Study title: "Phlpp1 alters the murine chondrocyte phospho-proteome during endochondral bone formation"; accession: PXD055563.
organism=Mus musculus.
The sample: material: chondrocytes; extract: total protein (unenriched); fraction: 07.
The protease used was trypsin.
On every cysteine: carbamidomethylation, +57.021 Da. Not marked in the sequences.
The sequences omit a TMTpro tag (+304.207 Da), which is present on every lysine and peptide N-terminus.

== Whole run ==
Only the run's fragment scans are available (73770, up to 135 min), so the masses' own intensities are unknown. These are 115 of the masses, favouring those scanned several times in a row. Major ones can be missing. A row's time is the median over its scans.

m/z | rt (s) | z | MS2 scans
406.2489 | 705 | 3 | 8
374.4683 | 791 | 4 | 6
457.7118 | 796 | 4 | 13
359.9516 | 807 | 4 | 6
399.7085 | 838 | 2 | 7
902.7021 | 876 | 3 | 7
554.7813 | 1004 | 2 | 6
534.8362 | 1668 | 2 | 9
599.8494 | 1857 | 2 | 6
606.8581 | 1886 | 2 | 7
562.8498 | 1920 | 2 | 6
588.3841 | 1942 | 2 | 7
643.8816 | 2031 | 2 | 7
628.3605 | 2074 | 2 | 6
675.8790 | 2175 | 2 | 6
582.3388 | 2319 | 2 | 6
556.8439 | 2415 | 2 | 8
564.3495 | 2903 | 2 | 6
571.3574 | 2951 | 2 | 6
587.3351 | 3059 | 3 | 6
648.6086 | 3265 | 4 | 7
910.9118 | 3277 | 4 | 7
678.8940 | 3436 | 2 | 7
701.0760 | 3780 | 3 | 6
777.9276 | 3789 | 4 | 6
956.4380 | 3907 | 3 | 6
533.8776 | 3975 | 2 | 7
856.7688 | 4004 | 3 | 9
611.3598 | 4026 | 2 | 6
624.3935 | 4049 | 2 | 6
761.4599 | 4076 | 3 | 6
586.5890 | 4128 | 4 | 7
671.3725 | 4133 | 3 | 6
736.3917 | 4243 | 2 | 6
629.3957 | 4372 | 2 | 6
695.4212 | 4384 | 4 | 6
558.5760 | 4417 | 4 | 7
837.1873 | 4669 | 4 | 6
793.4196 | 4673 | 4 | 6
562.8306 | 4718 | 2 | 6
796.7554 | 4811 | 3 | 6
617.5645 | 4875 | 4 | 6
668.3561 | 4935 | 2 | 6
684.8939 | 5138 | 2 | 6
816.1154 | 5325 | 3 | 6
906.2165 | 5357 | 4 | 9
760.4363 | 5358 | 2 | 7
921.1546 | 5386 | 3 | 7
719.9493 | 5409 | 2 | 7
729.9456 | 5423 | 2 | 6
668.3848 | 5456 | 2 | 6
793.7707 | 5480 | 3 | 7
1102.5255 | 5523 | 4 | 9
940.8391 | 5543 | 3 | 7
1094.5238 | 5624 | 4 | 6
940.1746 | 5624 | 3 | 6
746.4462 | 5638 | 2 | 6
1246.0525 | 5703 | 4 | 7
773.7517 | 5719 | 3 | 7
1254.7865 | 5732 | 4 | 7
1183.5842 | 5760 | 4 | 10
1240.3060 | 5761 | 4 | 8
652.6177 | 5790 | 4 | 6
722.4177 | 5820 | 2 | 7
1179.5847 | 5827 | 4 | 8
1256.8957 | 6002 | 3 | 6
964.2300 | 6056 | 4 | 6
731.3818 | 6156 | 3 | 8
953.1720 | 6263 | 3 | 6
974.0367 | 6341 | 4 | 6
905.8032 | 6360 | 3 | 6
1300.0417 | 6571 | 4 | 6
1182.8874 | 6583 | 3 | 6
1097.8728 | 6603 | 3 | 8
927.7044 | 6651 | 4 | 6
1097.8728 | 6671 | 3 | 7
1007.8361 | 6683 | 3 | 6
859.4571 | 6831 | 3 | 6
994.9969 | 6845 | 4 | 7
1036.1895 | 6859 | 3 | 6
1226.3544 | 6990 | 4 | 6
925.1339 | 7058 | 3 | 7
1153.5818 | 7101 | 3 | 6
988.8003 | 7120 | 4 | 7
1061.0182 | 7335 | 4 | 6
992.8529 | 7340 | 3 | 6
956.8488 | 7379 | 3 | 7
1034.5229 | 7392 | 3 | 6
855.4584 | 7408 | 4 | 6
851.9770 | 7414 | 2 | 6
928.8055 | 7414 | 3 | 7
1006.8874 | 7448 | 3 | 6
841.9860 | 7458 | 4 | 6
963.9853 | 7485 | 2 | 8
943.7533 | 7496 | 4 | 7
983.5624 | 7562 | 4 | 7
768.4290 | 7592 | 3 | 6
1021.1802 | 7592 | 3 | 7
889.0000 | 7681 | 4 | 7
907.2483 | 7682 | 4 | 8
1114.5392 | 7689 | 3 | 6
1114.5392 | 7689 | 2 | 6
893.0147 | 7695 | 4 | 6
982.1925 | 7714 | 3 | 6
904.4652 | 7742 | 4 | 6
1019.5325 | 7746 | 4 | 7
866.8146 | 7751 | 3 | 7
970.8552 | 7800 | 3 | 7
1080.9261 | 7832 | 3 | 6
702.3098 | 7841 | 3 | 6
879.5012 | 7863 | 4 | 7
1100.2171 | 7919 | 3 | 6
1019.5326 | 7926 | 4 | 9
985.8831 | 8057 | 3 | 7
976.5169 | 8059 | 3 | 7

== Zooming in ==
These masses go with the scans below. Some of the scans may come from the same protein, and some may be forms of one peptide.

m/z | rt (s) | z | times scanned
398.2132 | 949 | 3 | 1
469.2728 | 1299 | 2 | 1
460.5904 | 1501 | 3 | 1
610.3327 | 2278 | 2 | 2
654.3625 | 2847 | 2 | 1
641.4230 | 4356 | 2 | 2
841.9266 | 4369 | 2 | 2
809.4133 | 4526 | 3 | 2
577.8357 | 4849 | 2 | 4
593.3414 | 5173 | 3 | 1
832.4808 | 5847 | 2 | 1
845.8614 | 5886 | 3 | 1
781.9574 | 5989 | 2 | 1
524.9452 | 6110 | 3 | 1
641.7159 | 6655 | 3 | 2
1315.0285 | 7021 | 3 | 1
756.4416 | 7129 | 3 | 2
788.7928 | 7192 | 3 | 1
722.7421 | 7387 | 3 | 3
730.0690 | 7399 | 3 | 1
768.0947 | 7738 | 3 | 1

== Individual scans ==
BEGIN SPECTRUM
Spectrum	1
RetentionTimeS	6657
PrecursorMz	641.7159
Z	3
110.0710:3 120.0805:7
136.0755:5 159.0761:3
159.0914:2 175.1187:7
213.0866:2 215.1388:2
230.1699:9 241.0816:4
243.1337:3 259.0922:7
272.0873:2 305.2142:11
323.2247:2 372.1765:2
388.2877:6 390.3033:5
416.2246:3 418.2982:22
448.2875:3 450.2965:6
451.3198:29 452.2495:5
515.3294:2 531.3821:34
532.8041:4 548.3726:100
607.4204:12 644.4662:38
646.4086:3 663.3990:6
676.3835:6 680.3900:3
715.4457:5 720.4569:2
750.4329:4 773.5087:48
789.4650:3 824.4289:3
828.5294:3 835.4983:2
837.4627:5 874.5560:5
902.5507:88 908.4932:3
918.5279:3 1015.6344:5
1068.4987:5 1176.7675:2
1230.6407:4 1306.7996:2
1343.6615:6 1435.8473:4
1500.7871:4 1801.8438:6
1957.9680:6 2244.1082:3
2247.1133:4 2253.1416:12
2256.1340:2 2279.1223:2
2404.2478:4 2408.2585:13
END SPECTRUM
Fragment assignments: [(451.3198, "y1 +K"), (548.3726, "y2 +P"), (663.3990, "y3 +D"), (750.4329, "y4 +S"), (837.4627, "y5 +S"), (908.4932, "y6 +A"), (418.2982, "b1 +I"), (531.3821, "b2 +L"), (644.4662, "b3 +L"), (773.5087, "b4 +E"), (902.5507, "b5 +E"), (1015.6344, "b6 +L"), (390.3033, "a1"), (874.5560, "a5"), (159.0761, "internal-AS"), (213.0866, "internal-DP"), (215.1388, "internal-LE-CO"), (241.0816, "internal-EE-H2O"), (243.1337, "internal-LE"), (259.0922, "internal-EE"), (372.1765, "internal-LEE"), (305.2142, "intact tag")]
First choice: ILLEELASSDPK
Chance of being right: 0.99
From: Lysine-specific demethylase 2A (Kdm2a, P59997)

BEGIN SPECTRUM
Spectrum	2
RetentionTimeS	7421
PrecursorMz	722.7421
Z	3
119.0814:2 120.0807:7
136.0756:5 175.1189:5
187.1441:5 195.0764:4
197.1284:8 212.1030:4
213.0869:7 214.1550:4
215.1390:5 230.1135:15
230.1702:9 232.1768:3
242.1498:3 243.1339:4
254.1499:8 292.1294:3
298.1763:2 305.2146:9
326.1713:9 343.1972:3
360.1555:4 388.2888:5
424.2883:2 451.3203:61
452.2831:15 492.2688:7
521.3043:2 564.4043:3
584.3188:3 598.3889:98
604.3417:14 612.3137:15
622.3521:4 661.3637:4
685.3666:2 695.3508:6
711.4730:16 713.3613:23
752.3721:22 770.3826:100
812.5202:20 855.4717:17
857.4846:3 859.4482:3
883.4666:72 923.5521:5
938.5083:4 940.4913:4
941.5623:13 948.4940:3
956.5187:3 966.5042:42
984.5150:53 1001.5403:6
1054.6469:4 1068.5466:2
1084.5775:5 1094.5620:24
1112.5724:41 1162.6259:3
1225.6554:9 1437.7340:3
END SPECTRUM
Fragment assignments: [(451.3203, "y1 +K"), (598.3889, "y2 +F"), (711.4730, "y3 +L"), (812.5202, "y4 +T"), (941.5623, "y5 +E"), (1054.6469, "y6 +I"), (452.2831, "b1 +F"), (612.3137, "b2 +C"), (713.3613, "b3 +T"), (770.3826, "b4 +G"), (883.4666, "b5 +L"), (984.5150, "b6 +T"), (1112.5724, "b7 +Q"), (1225.6554, "b8 +I"), (923.5521, "y5-H2O"), (695.3508, "b3-H2O"), (752.3721, "b4-H2O"), (966.5042, "b6-H2O"), (1094.5620, "b7-H2O"), (1437.7340, "b10-H2O"), (424.2883, "a1"), (584.3188, "a2"), (685.3666, "a3"), (855.4717, "a5"), (956.5187, "a6"), (1084.5775, "a7"), (187.1441, "internal-LT-CO"), (197.1284, "internal-LT-H2O"), (212.1030, "internal-TQ-H2O"), (214.1550, "internal-QI-CO"), (215.1390, "internal-LT"), (230.1135, "internal-TQ"), (242.1498, "internal-QI"), (243.1339, "internal-IE"), (343.1972, "internal-LTQ"), (120.0807, "imm(F)"), (305.2146, "intact tag")]
First choice: FCTGLTQIETLFK
Chance of being right: 0.99
From: Creatine kinase B-type (Ckb, Q04447)

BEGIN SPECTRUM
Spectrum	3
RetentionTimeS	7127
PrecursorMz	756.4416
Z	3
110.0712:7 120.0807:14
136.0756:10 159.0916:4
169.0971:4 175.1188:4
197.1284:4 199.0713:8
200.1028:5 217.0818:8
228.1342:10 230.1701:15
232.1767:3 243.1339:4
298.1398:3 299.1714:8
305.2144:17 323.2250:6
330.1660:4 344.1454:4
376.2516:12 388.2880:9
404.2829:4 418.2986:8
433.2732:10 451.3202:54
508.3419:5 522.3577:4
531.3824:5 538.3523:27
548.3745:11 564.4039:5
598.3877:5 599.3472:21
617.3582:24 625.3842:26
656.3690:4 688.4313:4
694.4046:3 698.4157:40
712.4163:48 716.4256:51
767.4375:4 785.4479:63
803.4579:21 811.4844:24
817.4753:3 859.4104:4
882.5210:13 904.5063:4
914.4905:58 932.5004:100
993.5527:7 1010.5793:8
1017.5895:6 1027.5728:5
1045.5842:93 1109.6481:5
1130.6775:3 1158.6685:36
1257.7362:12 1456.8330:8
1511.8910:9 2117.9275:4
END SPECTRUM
Fragment assignments: [(451.3202, "y1 +K"), (538.3523, "y2 +S"), (625.3842, "y3 +S"), (712.4163, "y4 +S"), (811.4844, "y5 +V"), (882.5210, "y6 +A"), (1010.5793, "y7 +Q"), (1109.6481, "y8 +V"), (376.2516, "b1 +A"), (433.2732, "b2 +G"), (617.3582, "b4 +PS"), (716.4256, "b5 +V"), (803.4579, "b6 +S"), (932.5004, "b7 +E"), (1045.5842, "b8 +L"), (1158.6685, "b9 +I"), (1257.7362, "b10 +V"), (1456.8330, "b12 +QA"), (694.4046, "y4-H2O"), (993.5527, "y7-NH3"), (767.4375, "y12-H2O 2+"), (817.4753, "y13-NH3 2+"), (599.3472, "b4-H2O"), (698.4157, "b5-H2O"), (785.4479, "b6-H2O"), (914.4905, "b7-H2O"), (1027.5728, "b8-H2O"), (688.4313, "a5"), (904.5063, "a7"), (1017.5895, "a8"), (1130.6775, "a9"), (199.0713, "internal-SE-H2O"), (200.1028, "internal-QA"), (217.0818, "internal-SE"), (228.1342, "internal-VQ"), (243.1339, "internal-EL"), (299.1714, "internal-VQA"), (330.1660, "internal-SEL"), (305.2144, "intact tag")]
First choice: AGPSVSELIVQAVSSSK
Chance of being right: 0.99
From: Histone H1.1 (H1-1, P43275)

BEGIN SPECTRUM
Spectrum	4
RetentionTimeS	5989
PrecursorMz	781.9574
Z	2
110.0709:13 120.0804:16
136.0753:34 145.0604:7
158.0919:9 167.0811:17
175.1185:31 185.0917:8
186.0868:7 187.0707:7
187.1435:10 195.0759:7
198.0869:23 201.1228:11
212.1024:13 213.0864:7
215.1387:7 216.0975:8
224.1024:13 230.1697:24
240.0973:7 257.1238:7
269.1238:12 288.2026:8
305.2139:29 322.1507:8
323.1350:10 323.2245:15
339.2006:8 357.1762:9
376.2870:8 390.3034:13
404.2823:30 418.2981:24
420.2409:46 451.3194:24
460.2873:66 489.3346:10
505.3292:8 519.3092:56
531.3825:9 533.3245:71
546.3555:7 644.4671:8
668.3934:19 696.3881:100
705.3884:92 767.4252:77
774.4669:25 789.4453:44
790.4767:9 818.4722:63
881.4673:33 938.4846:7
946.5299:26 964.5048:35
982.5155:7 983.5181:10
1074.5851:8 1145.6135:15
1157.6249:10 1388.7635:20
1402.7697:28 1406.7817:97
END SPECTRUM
Fragment assignments: [(175.1185, "y1 +R"), (288.2026, "y2 +L"), (460.2873, "y4 +AT"), (789.4453, "y7 +ITD"), (1074.5851, "y10 +GLD"), (1145.6135, "y11 +A"), (418.2981, "b1 +L"), (489.3346, "b2 +A"), (546.3555, "b3 +G"), (774.4669, "b5 +LD"), (158.0919, "y1-NH3"), (390.3034, "a1"), (305.2139, "intact tag")]
First choice: LAGLDITDATLR
Chance of being right: 0.99
From: Lysine-specific demethylase 2A (Kdm2a, P59997)

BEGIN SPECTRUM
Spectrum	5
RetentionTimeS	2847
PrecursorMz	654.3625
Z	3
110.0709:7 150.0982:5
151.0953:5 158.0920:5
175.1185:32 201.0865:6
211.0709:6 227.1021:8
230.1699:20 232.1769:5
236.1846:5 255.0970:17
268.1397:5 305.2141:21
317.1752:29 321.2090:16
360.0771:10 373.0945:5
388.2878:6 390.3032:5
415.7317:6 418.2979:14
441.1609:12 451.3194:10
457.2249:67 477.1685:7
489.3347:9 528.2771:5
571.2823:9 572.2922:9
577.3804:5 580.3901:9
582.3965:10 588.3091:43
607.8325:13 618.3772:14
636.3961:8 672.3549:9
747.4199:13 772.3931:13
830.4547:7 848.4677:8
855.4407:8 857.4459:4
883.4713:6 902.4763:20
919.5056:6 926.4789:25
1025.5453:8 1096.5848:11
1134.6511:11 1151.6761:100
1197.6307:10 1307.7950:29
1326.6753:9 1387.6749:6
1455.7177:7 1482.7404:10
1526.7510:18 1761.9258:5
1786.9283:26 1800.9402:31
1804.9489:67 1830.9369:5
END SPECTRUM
Fragment assignments: [(175.1185, "y1 +R"), (588.3091, "y6"), (607.8325, "y12 2+"), (672.3549, "y13 2+ +E"), (772.3931, "y15 2+ +AE"), (418.2979, "b1 +I"), (489.3347, "b2 +A"), (618.3772, "b3 +E"), (747.4199, "b4 +E"), (848.4677, "b5 +T"), (919.5056, "b6 +A"), (158.0920, "y1-NH3"), (571.2823, "y6-NH3"), (855.4407, "y8-NH3"), (926.4789, "y9-NH3"), (1025.5453, "y10-NH3"), (1096.5848, "y11-NH3"), (1197.6307, "y12-NH3"), (1326.6753, "y13-NH3"), (1455.7177, "y14-NH3"), (1526.7510, "y15-NH3"), (830.4547, "b5-H2O"), (390.3032, "a1"), (305.2141, "intact tag")]
First choice: IAEETAVAQRPGGTTR
Chance of being right: 0.99
From: Golgin subfamily A member 1 (Golga1, Q9CW79)

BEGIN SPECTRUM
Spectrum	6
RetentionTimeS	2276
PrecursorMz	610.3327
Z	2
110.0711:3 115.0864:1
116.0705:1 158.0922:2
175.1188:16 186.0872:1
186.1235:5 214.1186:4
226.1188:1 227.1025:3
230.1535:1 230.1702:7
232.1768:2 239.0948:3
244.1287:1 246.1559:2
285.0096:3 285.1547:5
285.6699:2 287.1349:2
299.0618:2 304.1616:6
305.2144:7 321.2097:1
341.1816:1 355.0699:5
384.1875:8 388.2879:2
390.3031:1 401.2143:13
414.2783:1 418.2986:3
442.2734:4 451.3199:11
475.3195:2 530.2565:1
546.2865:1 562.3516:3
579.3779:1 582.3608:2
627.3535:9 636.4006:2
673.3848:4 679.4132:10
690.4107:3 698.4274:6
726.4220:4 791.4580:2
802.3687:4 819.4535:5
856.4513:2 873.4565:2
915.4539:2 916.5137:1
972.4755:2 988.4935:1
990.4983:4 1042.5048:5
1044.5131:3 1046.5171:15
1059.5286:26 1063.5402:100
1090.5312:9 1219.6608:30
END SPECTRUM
Fragment assignments: [(175.1188, "y1 +R"), (304.1616, "y2 +E"), (401.2143, "y3 +P"), (530.2565, "y4 +E"), (802.3687, "y7 +GSQ"), (418.2986, "b1 +L"), (475.3195, "b2 +G"), (562.3516, "b3 +S"), (690.4107, "b4 +Q"), (819.4535, "b5 +E"), (916.5137, "b6 +P"), (158.0922, "y1-NH3"), (287.1349, "y2-NH3"), (384.1875, "y3-NH3"), (673.3848, "b4-NH3"), (390.3031, "a1"), (791.4580, "a5"), (1219.6608, "prec"), (305.2144, "intact tag")]
First choice: LGSQEPER
Chance of being right: 0.99
From: Remodeling and spacing factor 1 (Rsf1, E9PWW9)

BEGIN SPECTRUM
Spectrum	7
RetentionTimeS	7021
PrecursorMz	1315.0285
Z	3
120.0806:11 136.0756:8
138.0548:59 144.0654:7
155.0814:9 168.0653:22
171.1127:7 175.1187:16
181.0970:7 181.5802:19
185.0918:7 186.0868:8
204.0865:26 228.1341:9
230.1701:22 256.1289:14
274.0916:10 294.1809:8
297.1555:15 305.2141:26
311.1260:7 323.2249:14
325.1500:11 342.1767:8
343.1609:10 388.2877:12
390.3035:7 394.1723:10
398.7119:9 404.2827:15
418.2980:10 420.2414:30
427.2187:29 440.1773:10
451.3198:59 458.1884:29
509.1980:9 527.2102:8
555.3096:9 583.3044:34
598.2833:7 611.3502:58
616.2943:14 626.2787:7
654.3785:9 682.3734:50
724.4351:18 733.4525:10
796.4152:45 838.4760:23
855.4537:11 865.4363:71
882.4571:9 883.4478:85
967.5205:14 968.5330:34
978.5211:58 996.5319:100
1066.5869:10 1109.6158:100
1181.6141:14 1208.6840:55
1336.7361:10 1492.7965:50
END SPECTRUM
Fragment assignments: [(451.3198, "y1 +K"), (611.3502, "y2 +C"), (724.4351, "y3 +I"), (838.4760, "y4 +N"), (967.5205, "y5 +E"), (1066.5869, "y6 +V"), (1181.6141, "y7 +D"), (1492.7965, "y10 +PTL"), (420.2414, "b1 +D"), (583.3044, "b2 +Y"), (682.3734, "b3 +V"), (796.4152, "b4 +N"), (883.4478, "b5 +S"), (996.5319, "b6 +L"), (1109.6158, "b7 +L"), (1208.6840, "b8 +V"), (1336.7361, "b9 +Q"), (865.4363, "b5-H2O"), (978.5211, "b6-H2O"), (555.3096, "a2"), (654.3785, "a3"), (855.4537, "a5"), (968.5330, "a6"), (155.0814, "internal-PG"), (186.0868, "internal-QG"), (228.1341, "internal-VQ"), (256.1289, "internal-PGT"), (325.1500, "internal-VEN-H2O"), (342.1767, "internal-VQGG"), (343.1609, "internal-VEN"), (427.2187, "internal-PTLD"), (458.1884, "internal-DVEN"), (136.0756, "imm(Y)"), (305.2141, "intact tag")]
First choice: DYVNSLLVQGGVGSLPGTSDSVPTLDVENICK as its M+1 isotope
Chance of being right: 0.99
From: Lamina-associated polypeptide 2, isoforms alpha/zeta (Tmpo, Q61033)

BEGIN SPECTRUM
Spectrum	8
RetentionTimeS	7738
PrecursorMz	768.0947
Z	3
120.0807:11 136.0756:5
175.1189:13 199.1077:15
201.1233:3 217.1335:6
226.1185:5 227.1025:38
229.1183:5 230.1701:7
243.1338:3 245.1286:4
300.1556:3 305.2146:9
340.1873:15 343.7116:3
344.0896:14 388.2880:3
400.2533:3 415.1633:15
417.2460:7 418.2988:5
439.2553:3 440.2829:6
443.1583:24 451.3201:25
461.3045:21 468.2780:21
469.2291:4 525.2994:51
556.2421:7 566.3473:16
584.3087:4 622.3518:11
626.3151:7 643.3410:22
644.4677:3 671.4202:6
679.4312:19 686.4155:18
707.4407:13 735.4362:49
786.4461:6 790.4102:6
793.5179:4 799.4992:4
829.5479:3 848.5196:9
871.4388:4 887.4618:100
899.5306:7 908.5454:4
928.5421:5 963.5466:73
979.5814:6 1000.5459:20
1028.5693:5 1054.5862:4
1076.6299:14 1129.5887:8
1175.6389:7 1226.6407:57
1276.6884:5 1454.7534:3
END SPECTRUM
Fragment assignments: [(175.1189, "y1 +R"), (417.2460, "y3 +LE"), (643.3410, "y5 +PE"), (790.4102, "y6 +F"), (887.4618, "y7 +P"), (1000.5459, "y8 +L"), (1129.5887, "y9 +E"), (1226.6407, "y10 +P"), (1454.7534, "y12 +DL"), (468.2780, "b1 +Y"), (525.2994, "b2 +G"), (622.3518, "b3 +P"), (735.4362, "b4 +L"), (848.5196, "b5 +L"), (963.5466, "b6 +D"), (1076.6299, "b7 +L"), (626.3151, "y5-NH3"), (440.2829, "a1"), (707.4407, "a4"), (199.1077, "internal-PE-CO"), (201.1233, "internal-LD-CO"), (217.1335, "internal-PF-CO"), (227.1025, "internal-PE"), (229.1183, "internal-LD"), (243.1338, "internal-EL"), (245.1286, "internal-PF"), (340.1873, "internal-LPE"), (439.2553, "internal-PLLD"), (469.2291, "internal-PELE"), (584.3087, "internal-PELPF"), (120.0807, "imm(F)"), (136.0756, "imm(Y)"), (305.2146, "intact tag")]
First choice: YGPLLDLPELPFPELER
Chance of being right: 0.99
From: Remodeling and spacing factor 1 (Rsf1, E9PWW9)

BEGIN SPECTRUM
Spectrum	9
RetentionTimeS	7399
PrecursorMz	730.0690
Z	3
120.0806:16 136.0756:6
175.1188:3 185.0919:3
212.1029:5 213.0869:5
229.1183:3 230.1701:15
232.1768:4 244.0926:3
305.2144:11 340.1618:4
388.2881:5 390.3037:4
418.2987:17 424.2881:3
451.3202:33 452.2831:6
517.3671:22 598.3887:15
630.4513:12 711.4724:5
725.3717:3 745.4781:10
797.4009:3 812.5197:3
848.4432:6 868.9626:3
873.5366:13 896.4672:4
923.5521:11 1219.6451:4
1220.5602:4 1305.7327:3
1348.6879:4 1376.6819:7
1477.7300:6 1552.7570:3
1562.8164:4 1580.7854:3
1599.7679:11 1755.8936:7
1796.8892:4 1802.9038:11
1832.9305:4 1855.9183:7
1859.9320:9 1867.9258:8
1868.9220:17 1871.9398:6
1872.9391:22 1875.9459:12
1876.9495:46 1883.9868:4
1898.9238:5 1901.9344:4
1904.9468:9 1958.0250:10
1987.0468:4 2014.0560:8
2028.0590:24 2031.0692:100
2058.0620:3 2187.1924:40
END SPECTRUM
Against scan 2, this peptide measures about 21.98 Da heavier. Recurring here: scan 2's b1, y1, y2, y3 and y4.
Fragment assignments: [(451.3202, "y1 +K"), (598.3887, "y2 +F"), (711.4724, "y3 +L"), (812.5197, "y4 +T"), (1305.7327, "y8"), (868.9626, "y12 2+"), (452.2831, "b1 +F"), (1376.6819, "b9"), (1477.7300, "b10 +T"), (424.2881, "a1"), (1348.6879, "a9"), (120.0806, "imm(F)"), (305.2144, "intact tag")]
First choice: FCTGLTQIETLFK + a sodium ion in place of a proton (+21.982 Da) (site open)
Chance of being right: 0.90
From: Creatine kinase B-type (Ckb, Q04447)

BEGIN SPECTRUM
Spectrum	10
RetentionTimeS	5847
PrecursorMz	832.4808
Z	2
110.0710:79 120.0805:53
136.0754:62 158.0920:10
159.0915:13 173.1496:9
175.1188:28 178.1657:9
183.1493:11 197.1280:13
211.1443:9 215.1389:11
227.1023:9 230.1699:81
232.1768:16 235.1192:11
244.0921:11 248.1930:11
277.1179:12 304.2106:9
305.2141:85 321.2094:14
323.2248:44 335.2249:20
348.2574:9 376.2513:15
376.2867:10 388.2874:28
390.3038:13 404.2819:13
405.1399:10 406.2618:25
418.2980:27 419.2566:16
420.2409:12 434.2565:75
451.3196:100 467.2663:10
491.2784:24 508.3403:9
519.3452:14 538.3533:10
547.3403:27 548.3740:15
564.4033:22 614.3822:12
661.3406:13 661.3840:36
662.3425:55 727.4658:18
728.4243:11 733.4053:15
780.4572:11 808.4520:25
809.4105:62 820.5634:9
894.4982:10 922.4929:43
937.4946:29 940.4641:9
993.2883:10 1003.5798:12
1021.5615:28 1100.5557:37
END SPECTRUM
Fragment assignments: [(451.3196, "y1 +K"), (564.4033, "y2 +L"), (727.4658, "y3 +Y"), (1003.5798, "y5 +FE"), (434.2565, "b1 +E"), (547.3403, "b2 +I"), (661.3840, "b3 +N"), (808.4520, "b4 +F"), (937.4946, "b5 +E"), (1100.5557, "b6 +Y"), (420.2409, "y4-NH3 2+"), (406.2618, "a1"), (519.3452, "a2"), (780.4572, "a4"), (120.0805, "imm(F)"), (136.0754, "imm(Y)"), (305.2141, "intact tag")]
First choice: EINFEYLK
Chance of being right: 0.99
From: Golgin subfamily A member 1 (Golga1, Q9CW79)

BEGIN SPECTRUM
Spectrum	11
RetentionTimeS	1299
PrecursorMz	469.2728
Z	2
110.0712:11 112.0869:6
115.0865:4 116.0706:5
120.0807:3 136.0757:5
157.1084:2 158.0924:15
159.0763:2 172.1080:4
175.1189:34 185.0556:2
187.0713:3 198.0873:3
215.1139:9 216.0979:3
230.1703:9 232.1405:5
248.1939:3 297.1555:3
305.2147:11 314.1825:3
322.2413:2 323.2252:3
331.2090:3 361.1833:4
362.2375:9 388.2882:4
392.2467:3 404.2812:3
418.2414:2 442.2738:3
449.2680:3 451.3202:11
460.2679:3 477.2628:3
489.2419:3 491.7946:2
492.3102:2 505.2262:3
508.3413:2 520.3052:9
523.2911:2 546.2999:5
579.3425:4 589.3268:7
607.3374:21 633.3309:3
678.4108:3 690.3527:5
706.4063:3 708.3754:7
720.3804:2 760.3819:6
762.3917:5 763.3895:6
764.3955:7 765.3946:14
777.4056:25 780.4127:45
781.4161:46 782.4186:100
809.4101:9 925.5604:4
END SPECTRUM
Fragment assignments: [(175.1189, "y1 +R"), (232.1405, "y2 +G"), (331.2090, "y3 +V"), (418.2414, "y4 +S"), (546.2999, "y6 +GA"), (392.2467, "b1 +S"), (449.2680, "b2 +G"), (520.3052, "b3 +A"), (607.3374, "b4 +S"), (706.4063, "b5 +V"), (157.1084, "y1-H2O"), (158.0924, "y1-NH3"), (215.1139, "y2-NH3"), (314.1825, "y3-NH3"), (589.3268, "b4-H2O"), (492.3102, "a3"), (579.3425, "a4"), (678.4108, "a5"), (460.2679, "prec-H2O 2+"), (198.0873, "internal-GAS-H2O"), (216.0979, "internal-GAS"), (112.0869, "imm(R-NH3)"), (305.2147, "intact tag")]
First choice: SGASVGR
Chance of being right: 0.99
From: Lamina-associated polypeptide 2, isoforms alpha/zeta (Tmpo, Q61033) (or a close relative)

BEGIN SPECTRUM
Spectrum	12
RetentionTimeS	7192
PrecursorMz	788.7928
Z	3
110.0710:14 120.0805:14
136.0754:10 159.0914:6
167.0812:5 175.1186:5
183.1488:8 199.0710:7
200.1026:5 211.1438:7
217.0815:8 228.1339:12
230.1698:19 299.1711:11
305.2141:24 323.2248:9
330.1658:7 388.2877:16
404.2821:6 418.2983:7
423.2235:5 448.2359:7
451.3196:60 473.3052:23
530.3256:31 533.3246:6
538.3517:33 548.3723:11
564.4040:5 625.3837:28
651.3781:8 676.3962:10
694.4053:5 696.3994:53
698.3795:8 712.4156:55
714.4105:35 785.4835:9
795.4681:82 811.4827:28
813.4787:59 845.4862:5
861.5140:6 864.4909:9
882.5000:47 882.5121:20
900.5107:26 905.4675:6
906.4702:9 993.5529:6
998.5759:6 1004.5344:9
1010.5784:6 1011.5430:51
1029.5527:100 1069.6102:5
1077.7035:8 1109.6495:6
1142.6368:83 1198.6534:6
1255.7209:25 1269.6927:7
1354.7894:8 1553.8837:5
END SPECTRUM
Compared with scan 3, the neutral mass is about 97.05 Da heavier. Recurring here: that scan's y1, y2, y3, y4, y5, y7 and y8. Moved by the same mass: that scan's b1 to 473.3052 (b2 here), b2 to 530.3256 (b3 here), b4 to 714.4105 (b5 here), b5 to 813.4787 (b6 here), b6 to 900.5107 (b7 here).
Fragment assignments: [(451.3196, "y1 +K"), (538.3517, "y2 +S"), (625.3837, "y3 +S"), (712.4156, "y4 +S"), (811.4827, "y5 +V"), (1010.5784, "y7 +QA"), (1109.6495, "y8 +V"), (473.3052, "b2 +PA"), (530.3256, "b3 +G"), (714.4105, "b5 +PS"), (813.4787, "b6 +V"), (900.5107, "b7 +S"), (1029.5527, "b8 +E"), (1142.6368, "b9 +L"), (1255.7209, "b10 +I"), (1354.7894, "b11 +V"), (1553.8837, "b13 +QA"), (694.4053, "y4-H2O"), (993.5529, "y7-NH3"), (696.3994, "b5-H2O"), (795.4681, "b6-H2O"), (882.5000, "b7-H2O"), (1011.5430, "b8-H2O"), (785.4835, "a6"), (199.0710, "internal-SE-H2O"), (200.1026, "internal-QA"), (217.0815, "internal-SE"), (228.1339, "internal-VQ"), (299.1711, "internal-VQA"), (330.1658, "internal-SEL"), (305.2141, "intact tag")]
First choice: PAGPSVSELIVQAVSSSK
Chance of being right: 0.99
From: Histone H1.1 (H1-1, P43275)

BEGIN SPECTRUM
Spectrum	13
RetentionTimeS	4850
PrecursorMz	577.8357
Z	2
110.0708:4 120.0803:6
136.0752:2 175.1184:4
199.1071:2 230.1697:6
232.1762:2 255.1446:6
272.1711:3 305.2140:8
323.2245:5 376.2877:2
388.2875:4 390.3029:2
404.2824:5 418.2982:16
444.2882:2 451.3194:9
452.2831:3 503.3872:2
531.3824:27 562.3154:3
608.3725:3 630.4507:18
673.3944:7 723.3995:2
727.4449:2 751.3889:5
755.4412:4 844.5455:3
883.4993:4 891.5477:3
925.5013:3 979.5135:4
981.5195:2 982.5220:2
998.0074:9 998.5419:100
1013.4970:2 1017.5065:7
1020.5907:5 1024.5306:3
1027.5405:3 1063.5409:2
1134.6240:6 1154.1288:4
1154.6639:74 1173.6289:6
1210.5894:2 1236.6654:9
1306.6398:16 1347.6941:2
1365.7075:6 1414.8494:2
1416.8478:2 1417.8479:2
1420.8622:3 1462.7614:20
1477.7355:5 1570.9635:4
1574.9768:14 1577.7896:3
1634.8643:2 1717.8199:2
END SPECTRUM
Fragment assignments: [(175.1184, "y1 +R"), (272.1711, "y2 +P"), (751.3889, "y6"), (404.2824, "b1 +V"), (608.3725, "b3 +FG"), (755.4412, "b4 +F"), (883.4993, "b5 +Q"), (255.1446, "y2-NH3"), (376.2877, "a1"), (727.4449, "a4"), (1154.6639, "prec"), (120.0803, "imm(F)"), (305.2140, "intact tag")]
First choice: VFGFQPR
Chance of being right: 0.90
From: Proteasome assembly chaperone 1 (Psmg1, Q9JK23)

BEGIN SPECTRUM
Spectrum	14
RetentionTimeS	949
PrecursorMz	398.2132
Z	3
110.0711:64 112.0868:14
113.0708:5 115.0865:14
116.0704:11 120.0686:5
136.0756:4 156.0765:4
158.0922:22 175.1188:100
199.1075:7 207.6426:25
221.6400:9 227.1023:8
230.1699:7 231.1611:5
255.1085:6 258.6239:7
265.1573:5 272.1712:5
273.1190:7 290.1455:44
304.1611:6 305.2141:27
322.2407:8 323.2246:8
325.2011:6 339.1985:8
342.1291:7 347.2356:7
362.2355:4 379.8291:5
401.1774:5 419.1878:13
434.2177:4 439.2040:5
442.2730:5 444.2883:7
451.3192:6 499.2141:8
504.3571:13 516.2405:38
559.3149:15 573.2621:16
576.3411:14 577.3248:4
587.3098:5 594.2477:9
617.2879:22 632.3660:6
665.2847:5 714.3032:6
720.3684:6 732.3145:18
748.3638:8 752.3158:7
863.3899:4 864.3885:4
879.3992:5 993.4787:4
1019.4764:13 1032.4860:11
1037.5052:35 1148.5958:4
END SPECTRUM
Fragment assignments: [(175.1188, "y1 +R"), (290.1455, "y2 +D"), (419.1878, "y3 +E"), (516.2405, "y4 +P"), (258.6239, "y4 2+"), (617.2879, "y5 +T"), (732.3145, "y6 +D"), (231.1611, "b1 2+ +R"), (576.3411, "b2 +D"), (339.1985, "b3 2+ +T"), (158.0922, "y1-NH3"), (273.1190, "y2-NH3"), (401.1774, "y3-H2O"), (499.2141, "y4-NH3"), (714.3032, "y6-H2O"), (559.3149, "b2-NH3"), (199.1075, "internal-TP"), (227.1023, "internal-PE"), (342.1291, "internal-PED"), (112.0868, "imm(R-NH3)"), (305.2141, "intact tag")]
First choice: RDTPEDR
Chance of being right: 0.99
From: Proteasome assembly chaperone 1 (Psmg1, Q9JK23)

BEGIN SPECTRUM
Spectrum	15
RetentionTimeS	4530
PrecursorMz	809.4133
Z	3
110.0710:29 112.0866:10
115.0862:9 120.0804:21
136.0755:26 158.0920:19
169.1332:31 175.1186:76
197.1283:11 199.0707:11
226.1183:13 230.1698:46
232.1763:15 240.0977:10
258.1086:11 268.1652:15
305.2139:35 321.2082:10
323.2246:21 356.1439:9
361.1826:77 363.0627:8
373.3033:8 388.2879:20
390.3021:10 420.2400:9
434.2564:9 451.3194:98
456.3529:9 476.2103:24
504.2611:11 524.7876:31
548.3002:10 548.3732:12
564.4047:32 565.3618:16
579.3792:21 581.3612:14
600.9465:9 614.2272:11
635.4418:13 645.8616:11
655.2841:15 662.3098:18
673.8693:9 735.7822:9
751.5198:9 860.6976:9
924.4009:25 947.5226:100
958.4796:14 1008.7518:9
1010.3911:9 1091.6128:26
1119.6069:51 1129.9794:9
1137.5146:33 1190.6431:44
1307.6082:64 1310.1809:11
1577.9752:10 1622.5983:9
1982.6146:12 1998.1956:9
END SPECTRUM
Fragment assignments: [(175.1186, "y1 +R"), (361.1826, "y3 +AD"), (476.2103, "y4 +N(+0.98)"), (662.3098, "y6 +VS"), (924.4009, "y8 +FD"), (1137.5146, "y11 +GGV"), (947.5226, "b7"), (524.7876, "b8 2+ +T"), (1119.6069, "b9 +A"), (1190.6431, "b10 +A"), (673.8693, "b12 2+ +VG"), (158.0920, "y1-NH3"), (1091.6128, "a9"), (112.0866, "imm(R-NH3)"), (120.0804, "imm(F)"), (305.2139, "intact tag")]
First choice: RGTGGVDTAAVGGVFDVSN(+0.98)ADR
Chance of being right: 0.99
From: Creatine kinase B-type (Ckb, Q04447)

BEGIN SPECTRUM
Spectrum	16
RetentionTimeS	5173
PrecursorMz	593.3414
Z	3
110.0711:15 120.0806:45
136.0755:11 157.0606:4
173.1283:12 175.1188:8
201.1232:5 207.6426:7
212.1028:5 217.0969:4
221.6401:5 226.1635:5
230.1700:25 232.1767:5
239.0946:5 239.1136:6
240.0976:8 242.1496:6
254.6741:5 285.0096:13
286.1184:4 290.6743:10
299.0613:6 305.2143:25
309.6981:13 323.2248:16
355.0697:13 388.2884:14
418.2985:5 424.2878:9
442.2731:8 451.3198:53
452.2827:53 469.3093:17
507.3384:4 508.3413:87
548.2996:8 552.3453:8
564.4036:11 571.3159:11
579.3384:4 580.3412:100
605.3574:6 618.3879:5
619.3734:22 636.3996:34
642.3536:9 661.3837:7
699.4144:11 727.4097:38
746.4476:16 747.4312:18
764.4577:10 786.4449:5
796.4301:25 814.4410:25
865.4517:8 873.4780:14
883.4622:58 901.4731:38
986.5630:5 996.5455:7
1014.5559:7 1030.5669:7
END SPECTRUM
Fragment assignments: [(451.3198, "y1 +K"), (226.1635, "y1 2+"), (508.3413, "y2 +G"), (254.6741, "y2 2+"), (636.3996, "y3 +Q"), (764.4577, "y4 +Q"), (452.2827, "b1 +F"), (580.3412, "b2 +Q"), (727.4097, "b3 +F"), (814.4410, "b4 +S"), (901.4731, "b5 +S"), (1014.5559, "b6 +L"), (618.3879, "y3-H2O"), (619.3734, "y3-NH3"), (746.4476, "y4-H2O"), (747.4312, "y4-NH3"), (796.4301, "b4-H2O"), (883.4622, "b5-H2O"), (996.5455, "b6-H2O"), (424.2878, "a1"), (552.3453, "a2"), (699.4144, "a3"), (786.4449, "a4"), (873.4780, "a5"), (986.5630, "a6"), (173.1283, "internal-SL-CO"), (201.1232, "internal-SL"), (242.1496, "internal-LQ"), (120.0806, "imm(F)"), (305.2143, "intact tag")]
First choice: FQFSSLQQGK
Chance of being right: 0.99
From: Major facilitator superfamily domain-containing protein 10 (Mfsd10, Q9D2V8)

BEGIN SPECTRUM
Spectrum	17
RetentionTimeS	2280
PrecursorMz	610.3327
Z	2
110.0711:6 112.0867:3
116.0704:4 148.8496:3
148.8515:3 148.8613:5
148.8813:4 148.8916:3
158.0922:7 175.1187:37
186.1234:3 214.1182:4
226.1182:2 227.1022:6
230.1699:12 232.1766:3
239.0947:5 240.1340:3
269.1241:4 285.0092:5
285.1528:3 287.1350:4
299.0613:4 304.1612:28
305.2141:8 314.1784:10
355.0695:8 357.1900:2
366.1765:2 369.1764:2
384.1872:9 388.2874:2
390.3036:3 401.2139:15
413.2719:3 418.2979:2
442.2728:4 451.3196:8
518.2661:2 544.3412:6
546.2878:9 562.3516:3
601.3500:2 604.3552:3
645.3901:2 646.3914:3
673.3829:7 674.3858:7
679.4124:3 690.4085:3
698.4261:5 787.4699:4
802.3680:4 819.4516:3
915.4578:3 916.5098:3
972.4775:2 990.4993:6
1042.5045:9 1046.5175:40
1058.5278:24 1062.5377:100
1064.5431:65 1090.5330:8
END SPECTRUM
The same precursor as scan 6 and at about the same time. Recurring here: that scan's b3, b4, b5, b6, y1, y2, y3 and y7.
Fragment assignments: [(175.1187, "y1 +R"), (304.1612, "y2 +E"), (401.2139, "y3 +P"), (802.3680, "y7"), (418.2979, "b1 +L"), (562.3516, "b3 +GS"), (690.4085, "b4 +Q"), (819.4516, "b5 +E"), (916.5098, "b6 +P"), (158.0922, "y1-NH3"), (287.1350, "y2-NH3"), (384.1872, "y3-NH3"), (544.3412, "b3-H2O"), (673.3829, "b4-NH3"), (390.3036, "a1"), (112.0867, "imm(R-NH3)"), (305.2141, "intact tag")]
First choice: LGSQEPER
Chance of being right: 0.99
From: Remodeling and spacing factor 1 (Rsf1, E9PWW9)

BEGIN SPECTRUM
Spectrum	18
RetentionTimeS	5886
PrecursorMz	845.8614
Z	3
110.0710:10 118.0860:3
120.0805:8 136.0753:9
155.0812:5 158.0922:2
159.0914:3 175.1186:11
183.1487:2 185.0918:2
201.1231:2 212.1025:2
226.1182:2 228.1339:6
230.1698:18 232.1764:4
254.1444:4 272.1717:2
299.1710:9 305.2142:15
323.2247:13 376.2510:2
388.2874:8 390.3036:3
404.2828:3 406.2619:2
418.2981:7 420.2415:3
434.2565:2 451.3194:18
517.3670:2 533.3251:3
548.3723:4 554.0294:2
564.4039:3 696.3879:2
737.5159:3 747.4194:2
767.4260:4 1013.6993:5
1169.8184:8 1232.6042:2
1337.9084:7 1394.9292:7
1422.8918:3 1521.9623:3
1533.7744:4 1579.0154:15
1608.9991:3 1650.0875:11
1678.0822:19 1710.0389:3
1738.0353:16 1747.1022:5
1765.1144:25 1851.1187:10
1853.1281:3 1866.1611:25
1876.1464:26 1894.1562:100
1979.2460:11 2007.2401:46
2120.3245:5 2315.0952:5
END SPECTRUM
Fragment assignments: [(118.0860, "y1 +V"), (737.5159, "b1 +K"), (1169.8184, "b2 +K"), (1337.9084, "b4 +PA"), (1394.9292, "b5 +G"), (1579.0154, "b7 +PS"), (1678.0822, "b8 +V"), (1765.1144, "b9 +S"), (1894.1562, "b10 +E"), (2007.2401, "b11 +L"), (2120.3245, "b12 +I"), (299.1710, "y3-H2O"), (1747.1022, "b9-H2O"), (1876.1464, "b10-H2O"), (1650.0875, "a8"), (1866.1611, "a10"), (1979.2460, "a11"), (155.0812, "internal-GP"), (185.0918, "internal-PS"), (226.1182, "internal-PAG"), (228.1339, "internal-VQ"), (305.2142, "intact tag")]
First choice: KKPAGPSVSELIVQAV
Chance of being right: 0.99
From: Histone H1.1 (H1-1, P43275)

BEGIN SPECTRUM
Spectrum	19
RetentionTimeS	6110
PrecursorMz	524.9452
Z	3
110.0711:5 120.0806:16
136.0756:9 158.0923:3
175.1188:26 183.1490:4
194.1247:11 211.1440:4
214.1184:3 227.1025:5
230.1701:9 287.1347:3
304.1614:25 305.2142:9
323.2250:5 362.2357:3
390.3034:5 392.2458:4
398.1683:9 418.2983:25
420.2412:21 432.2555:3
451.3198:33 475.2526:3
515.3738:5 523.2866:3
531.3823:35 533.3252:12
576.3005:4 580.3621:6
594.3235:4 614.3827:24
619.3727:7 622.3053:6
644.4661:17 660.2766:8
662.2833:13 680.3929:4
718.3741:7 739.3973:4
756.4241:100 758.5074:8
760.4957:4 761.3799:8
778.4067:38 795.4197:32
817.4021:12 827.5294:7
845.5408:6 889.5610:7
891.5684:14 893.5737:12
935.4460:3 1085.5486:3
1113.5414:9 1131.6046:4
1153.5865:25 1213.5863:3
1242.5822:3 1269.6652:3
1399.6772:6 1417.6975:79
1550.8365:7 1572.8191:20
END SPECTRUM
Fragment assignments: [(175.1188, "y1 +R"), (304.1614, "y2 +E"), (756.4241, "y6"), (1153.5865, "y9 +LFD(+21.98)"), (420.2412, "b1 +D"), (533.3252, "b2 +L"), (680.3929, "b3 +F"), (817.4021, "b4 +D(+21.98)"), (1269.6652, "b8"), (158.0923, "y1-NH3"), (287.1347, "y2-NH3"), (739.3973, "y6-NH3"), (392.2458, "a1"), (1572.8191, "prec"), (398.1683, "internal-LFD(+21.98)"), (120.0806, "imm(F)"), (305.2142, "intact tag")]
First choice: DLFDPIIEER and a sodium ion in place of a proton (+21.982 Da), position not fixed by the fragments
Chance of being right: 0.90
From: Creatine kinase B-type (Ckb, Q04447)

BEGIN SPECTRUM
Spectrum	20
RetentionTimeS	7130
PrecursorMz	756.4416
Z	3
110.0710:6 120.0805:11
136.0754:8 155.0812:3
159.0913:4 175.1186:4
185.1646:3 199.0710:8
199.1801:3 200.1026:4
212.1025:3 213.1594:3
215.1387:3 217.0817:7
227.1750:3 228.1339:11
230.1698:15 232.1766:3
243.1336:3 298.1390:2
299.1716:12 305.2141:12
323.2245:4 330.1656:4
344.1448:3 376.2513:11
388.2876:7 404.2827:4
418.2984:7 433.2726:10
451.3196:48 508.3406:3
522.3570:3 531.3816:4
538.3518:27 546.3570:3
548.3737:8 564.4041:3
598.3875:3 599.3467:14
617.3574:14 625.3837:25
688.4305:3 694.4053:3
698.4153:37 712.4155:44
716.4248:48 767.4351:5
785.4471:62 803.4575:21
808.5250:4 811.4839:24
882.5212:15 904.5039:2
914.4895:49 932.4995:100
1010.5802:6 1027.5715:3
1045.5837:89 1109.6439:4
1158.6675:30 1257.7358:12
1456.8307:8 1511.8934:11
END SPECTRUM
Same precursor as scan 3 and at about the same time. Shared peaks include that scan's y1, y2, y3, y4, y5, y6, y7 and y8.
Fragment assignments: [(451.3196, "y1 +K"), (538.3518, "y2 +S"), (625.3837, "y3 +S"), (712.4155, "y4 +S"), (811.4839, "y5 +V"), (882.5212, "y6 +A"), (1010.5802, "y7 +Q"), (1109.6439, "y8 +V"), (376.2513, "b1 +A"), (433.2726, "b2 +G"), (617.3574, "b4 +PS"), (716.4248, "b5 +V"), (803.4575, "b6 +S"), (932.4995, "b7 +E"), (1045.5837, "b8 +L"), (1158.6675, "b9 +I"), (1257.7358, "b10 +V"), (1456.8307, "b12 +QA"), (694.4053, "y4-H2O"), (599.3467, "b4-H2O"), (698.4153, "b5-H2O"), (785.4471, "b6-H2O"), (914.4895, "b7-H2O"), (1027.5715, "b8-H2O"), (688.4305, "a5"), (904.5039, "a7"), (155.0812, "internal-GP"), (185.1646, "internal-IV-CO"), (199.0710, "internal-SE-H2O"), (199.1801, "internal-LI-CO"), (200.1026, "internal-QA"), (213.1594, "internal-IV"), (215.1387, "internal-EL-CO"), (217.0817, "internal-SE"), (227.1750, "internal-LI"), (228.1339, "internal-VQ"), (243.1336, "internal-EL"), (299.1716, "internal-VQA"), (330.1656, "internal-SEL"), (305.2141, "intact tag")]
First choice: AGPSVSELIVQAVSSSK
Chance of being right: 0.99
From: Histone H1.1 (H1-1, P43275)

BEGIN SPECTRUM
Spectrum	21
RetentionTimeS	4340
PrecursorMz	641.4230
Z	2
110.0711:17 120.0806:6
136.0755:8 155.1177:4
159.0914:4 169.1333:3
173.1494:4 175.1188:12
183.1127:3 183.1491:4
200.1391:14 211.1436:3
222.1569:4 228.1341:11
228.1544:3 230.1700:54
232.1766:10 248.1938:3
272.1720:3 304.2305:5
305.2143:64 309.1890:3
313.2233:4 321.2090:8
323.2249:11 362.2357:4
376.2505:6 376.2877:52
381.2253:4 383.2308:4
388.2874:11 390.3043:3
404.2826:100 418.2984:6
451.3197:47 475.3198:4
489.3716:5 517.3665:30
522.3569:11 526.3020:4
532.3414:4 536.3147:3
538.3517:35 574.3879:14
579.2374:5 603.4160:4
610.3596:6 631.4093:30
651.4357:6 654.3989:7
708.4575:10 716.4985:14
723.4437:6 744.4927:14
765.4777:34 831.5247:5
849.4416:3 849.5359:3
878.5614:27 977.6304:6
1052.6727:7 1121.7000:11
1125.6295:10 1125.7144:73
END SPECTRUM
Fragment assignments: [(451.3197, "y1 +K"), (538.3517, "y2 +S"), (651.4357, "y3 +I"), (708.4575, "y4 +G"), (765.4777, "y5 +G"), (878.5614, "y6 +I"), (404.2826, "b1 +V"), (517.3665, "b2 +I"), (574.3879, "b3 +G"), (631.4093, "b4 +G"), (744.4927, "b5 +I"), (831.5247, "b6 +S"), (376.2877, "a1"), (489.3716, "a2"), (603.4160, "a4"), (716.4985, "a5"), (228.1341, "internal-IGG"), (305.2143, "intact tag")]
First choice: VIGGISK
Chance of being right: 0.99
From: Major facilitator superfamily domain-containing protein 10 (Mfsd10, Q9D2V8)

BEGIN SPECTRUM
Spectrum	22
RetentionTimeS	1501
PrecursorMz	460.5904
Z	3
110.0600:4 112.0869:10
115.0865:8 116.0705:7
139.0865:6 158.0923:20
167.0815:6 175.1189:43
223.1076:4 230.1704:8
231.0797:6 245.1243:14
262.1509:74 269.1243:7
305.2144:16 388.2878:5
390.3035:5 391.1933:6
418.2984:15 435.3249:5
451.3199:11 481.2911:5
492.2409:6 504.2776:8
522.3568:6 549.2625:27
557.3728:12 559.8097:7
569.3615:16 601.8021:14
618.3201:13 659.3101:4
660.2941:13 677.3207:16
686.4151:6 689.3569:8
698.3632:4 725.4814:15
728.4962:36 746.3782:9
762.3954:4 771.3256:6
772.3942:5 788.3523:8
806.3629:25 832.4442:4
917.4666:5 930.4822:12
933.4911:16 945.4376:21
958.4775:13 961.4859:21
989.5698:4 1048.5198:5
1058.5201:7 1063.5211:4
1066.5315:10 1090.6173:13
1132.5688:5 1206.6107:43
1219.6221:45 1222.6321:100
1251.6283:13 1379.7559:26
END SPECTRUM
Fragment assignments: [(175.1189, "y1 +R"), (262.1509, "y2 +S"), (391.1933, "y3 +E"), (492.2409, "y4 +T"), (549.2625, "y5 +G"), (677.3207, "y6 +Q"), (806.3629, "y7 +E"), (418.2984, "b1 +L"), (989.5698, "b6"), (559.8097, "b7 2+ +E"), (158.0923, "y1-NH3"), (245.1243, "y2-NH3"), (659.3101, "y6-H2O"), (660.2941, "y6-NH3"), (788.3523, "y7-H2O"), (945.4376, "y8-NH3"), (557.3728, "b2-NH3"), (686.4151, "b3-NH3"), (390.3035, "a1"), (1379.7559, "prec"), (112.0869, "imm(R-NH3)"), (305.2144, "intact tag")]
First choice: LREQGTESR
Chance of being right: 0.99
From: Lamina-associated polypeptide 2, isoforms alpha/zeta (Tmpo, Q61033)

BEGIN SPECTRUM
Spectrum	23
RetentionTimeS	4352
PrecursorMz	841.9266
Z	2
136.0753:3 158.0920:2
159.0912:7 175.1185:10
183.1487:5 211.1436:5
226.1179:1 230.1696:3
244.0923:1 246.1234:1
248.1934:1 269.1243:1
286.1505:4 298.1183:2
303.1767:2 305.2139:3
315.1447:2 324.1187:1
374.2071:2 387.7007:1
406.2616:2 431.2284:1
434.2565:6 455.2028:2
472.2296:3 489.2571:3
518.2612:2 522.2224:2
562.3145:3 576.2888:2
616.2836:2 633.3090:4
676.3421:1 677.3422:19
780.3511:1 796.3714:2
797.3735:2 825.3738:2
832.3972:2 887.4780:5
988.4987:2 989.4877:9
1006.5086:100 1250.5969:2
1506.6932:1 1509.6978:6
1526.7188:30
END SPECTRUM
Fragment assignments: [(175.1185, "y1 +R"), (303.1767, "y2 +Q"), (489.2571, "y3 +W"), (576.2888, "y4 +S"), (633.3090, "y5 +G"), (796.3714, "y6 +Y"), (1006.5086, "y8 +PL"), (434.2565, "b1 +E"), (562.3145, "b2 +Q"), (677.3422, "b3 +D"), (887.4780, "b5 +PL"), (158.0920, "y1-NH3"), (286.1505, "y2-NH3"), (472.2296, "y3-NH3"), (616.2836, "y5-NH3"), (988.4987, "y8-H2O"), (989.4877, "y8-NH3"), (406.2616, "a1"), (183.1487, "internal-PL-CO"), (211.1436, "internal-PL"), (244.0923, "internal-QD"), (315.1447, "internal-WQ"), (374.2071, "internal-PLY"), (431.2284, "internal-PLYG"), (518.2612, "internal-PLYGS"), (136.0753, "imm(Y)"), (159.0912, "imm(W)"), (305.2139, "intact tag")]
First choice: EQDPLYGSWQR
Chance of being right: 0.99
From: Major facilitator superfamily domain-containing protein 10 (Mfsd10, Q9D2V8)

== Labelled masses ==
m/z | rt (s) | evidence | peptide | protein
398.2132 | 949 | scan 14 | RDTPEDR | Psmg1
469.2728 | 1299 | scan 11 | SGASVGR | Tmpo (or a close relative)
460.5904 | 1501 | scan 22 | LREQGTESR | Tmpo
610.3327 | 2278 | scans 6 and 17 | LGSQEPER | Rsf1
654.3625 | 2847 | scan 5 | IAEETAVAQRPGGTTR | Golga1
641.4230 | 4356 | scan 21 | VIGGISK | Mfsd10
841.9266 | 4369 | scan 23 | EQDPLYGSWQR | Mfsd10
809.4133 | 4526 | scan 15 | RGTGGVDTAAVGGVFDVSN(+0.98)ADR | Ckb
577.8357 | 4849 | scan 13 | VFGFQPR | Psmg1
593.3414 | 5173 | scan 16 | FQFSSLQQGK | Mfsd10
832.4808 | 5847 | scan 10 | EINFEYLK | Golga1
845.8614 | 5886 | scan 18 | KKPAGPSVSELIVQAV | H1-1
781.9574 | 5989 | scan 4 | LAGLDITDATLR | Kdm2a
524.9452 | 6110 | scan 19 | DLFDPIIEER with a sodium ion in place of a proton (+21.982 Da); the site is not settled | Ckb
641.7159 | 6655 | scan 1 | ILLEELASSDPK | Kdm2a
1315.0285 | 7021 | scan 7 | DYVNSLLVQGGVGSLPGTSDSVPTLDVENICK as its M+1 isotope | Tmpo
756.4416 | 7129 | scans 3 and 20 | AGPSVSELIVQAVSSSK | H1-1
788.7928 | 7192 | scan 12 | PAGPSVSELIVQAVSSSK | H1-1
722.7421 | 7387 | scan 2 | FCTGLTQIETLFK | Ckb
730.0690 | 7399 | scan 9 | FCTGLTQIETLFK with a sodium ion in place of a proton (+21.982 Da) (unlocalised) | Ckb
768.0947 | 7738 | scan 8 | YGPLLDLPELPFPELER | Rsf1

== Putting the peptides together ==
- Scans 1 and 4: 2 peptides of Lysine-specific demethylase 2A (Kdm2a, P59997). These scans cover residues 494-505 and 1045-1056 of its 1161 residues.
- Scans 2, 9, 15 and 19: 3 peptides of Creatine kinase B-type (Ckb, Q04447). These scans cover residues 87-96, 253-265 and 320-341 of its 381 residues.
- Scans 3, 12, 18 and 20: 3 peptides of Histone H1.1 (H1-1, P43275). These scans cover residues 35-54 of its 213 residues.
- Scans 5 and 10: 2 peptides of Golgin subfamily A member 1 (Golga1, Q9CW79). These scans cover residues 9-24 and 683-690 of its 758 residues.
- Scans 6, 8 and 17: 2 peptides of Remodeling and spacing factor 1 (Rsf1, E9PWW9). These scans cover residues 38-54 and 348-355 of its 1441 residues.
- Scans 7, 11 and 22: 3 peptides of Lamina-associated polypeptide 2, isoforms alpha/zeta (Tmpo, Q61033). These scans cover residues 79-85, 148-156 and 377-408 of its 693 residues. 1 of the peptides could also come from a close relative.
- Scans 13 and 14: 2 peptides of Proteasome assembly chaperone 1 (Psmg1, Q9JK23). These scans cover residues 30-36 and 154-160 of its 289 residues.
- Scans 16, 21 and 23: 3 peptides of Major facilitator superfamily domain-containing protein 10 (Mfsd10, Q9D2V8). These scans cover residues 57-67, 149-155 and 302-311 of its 456 residues.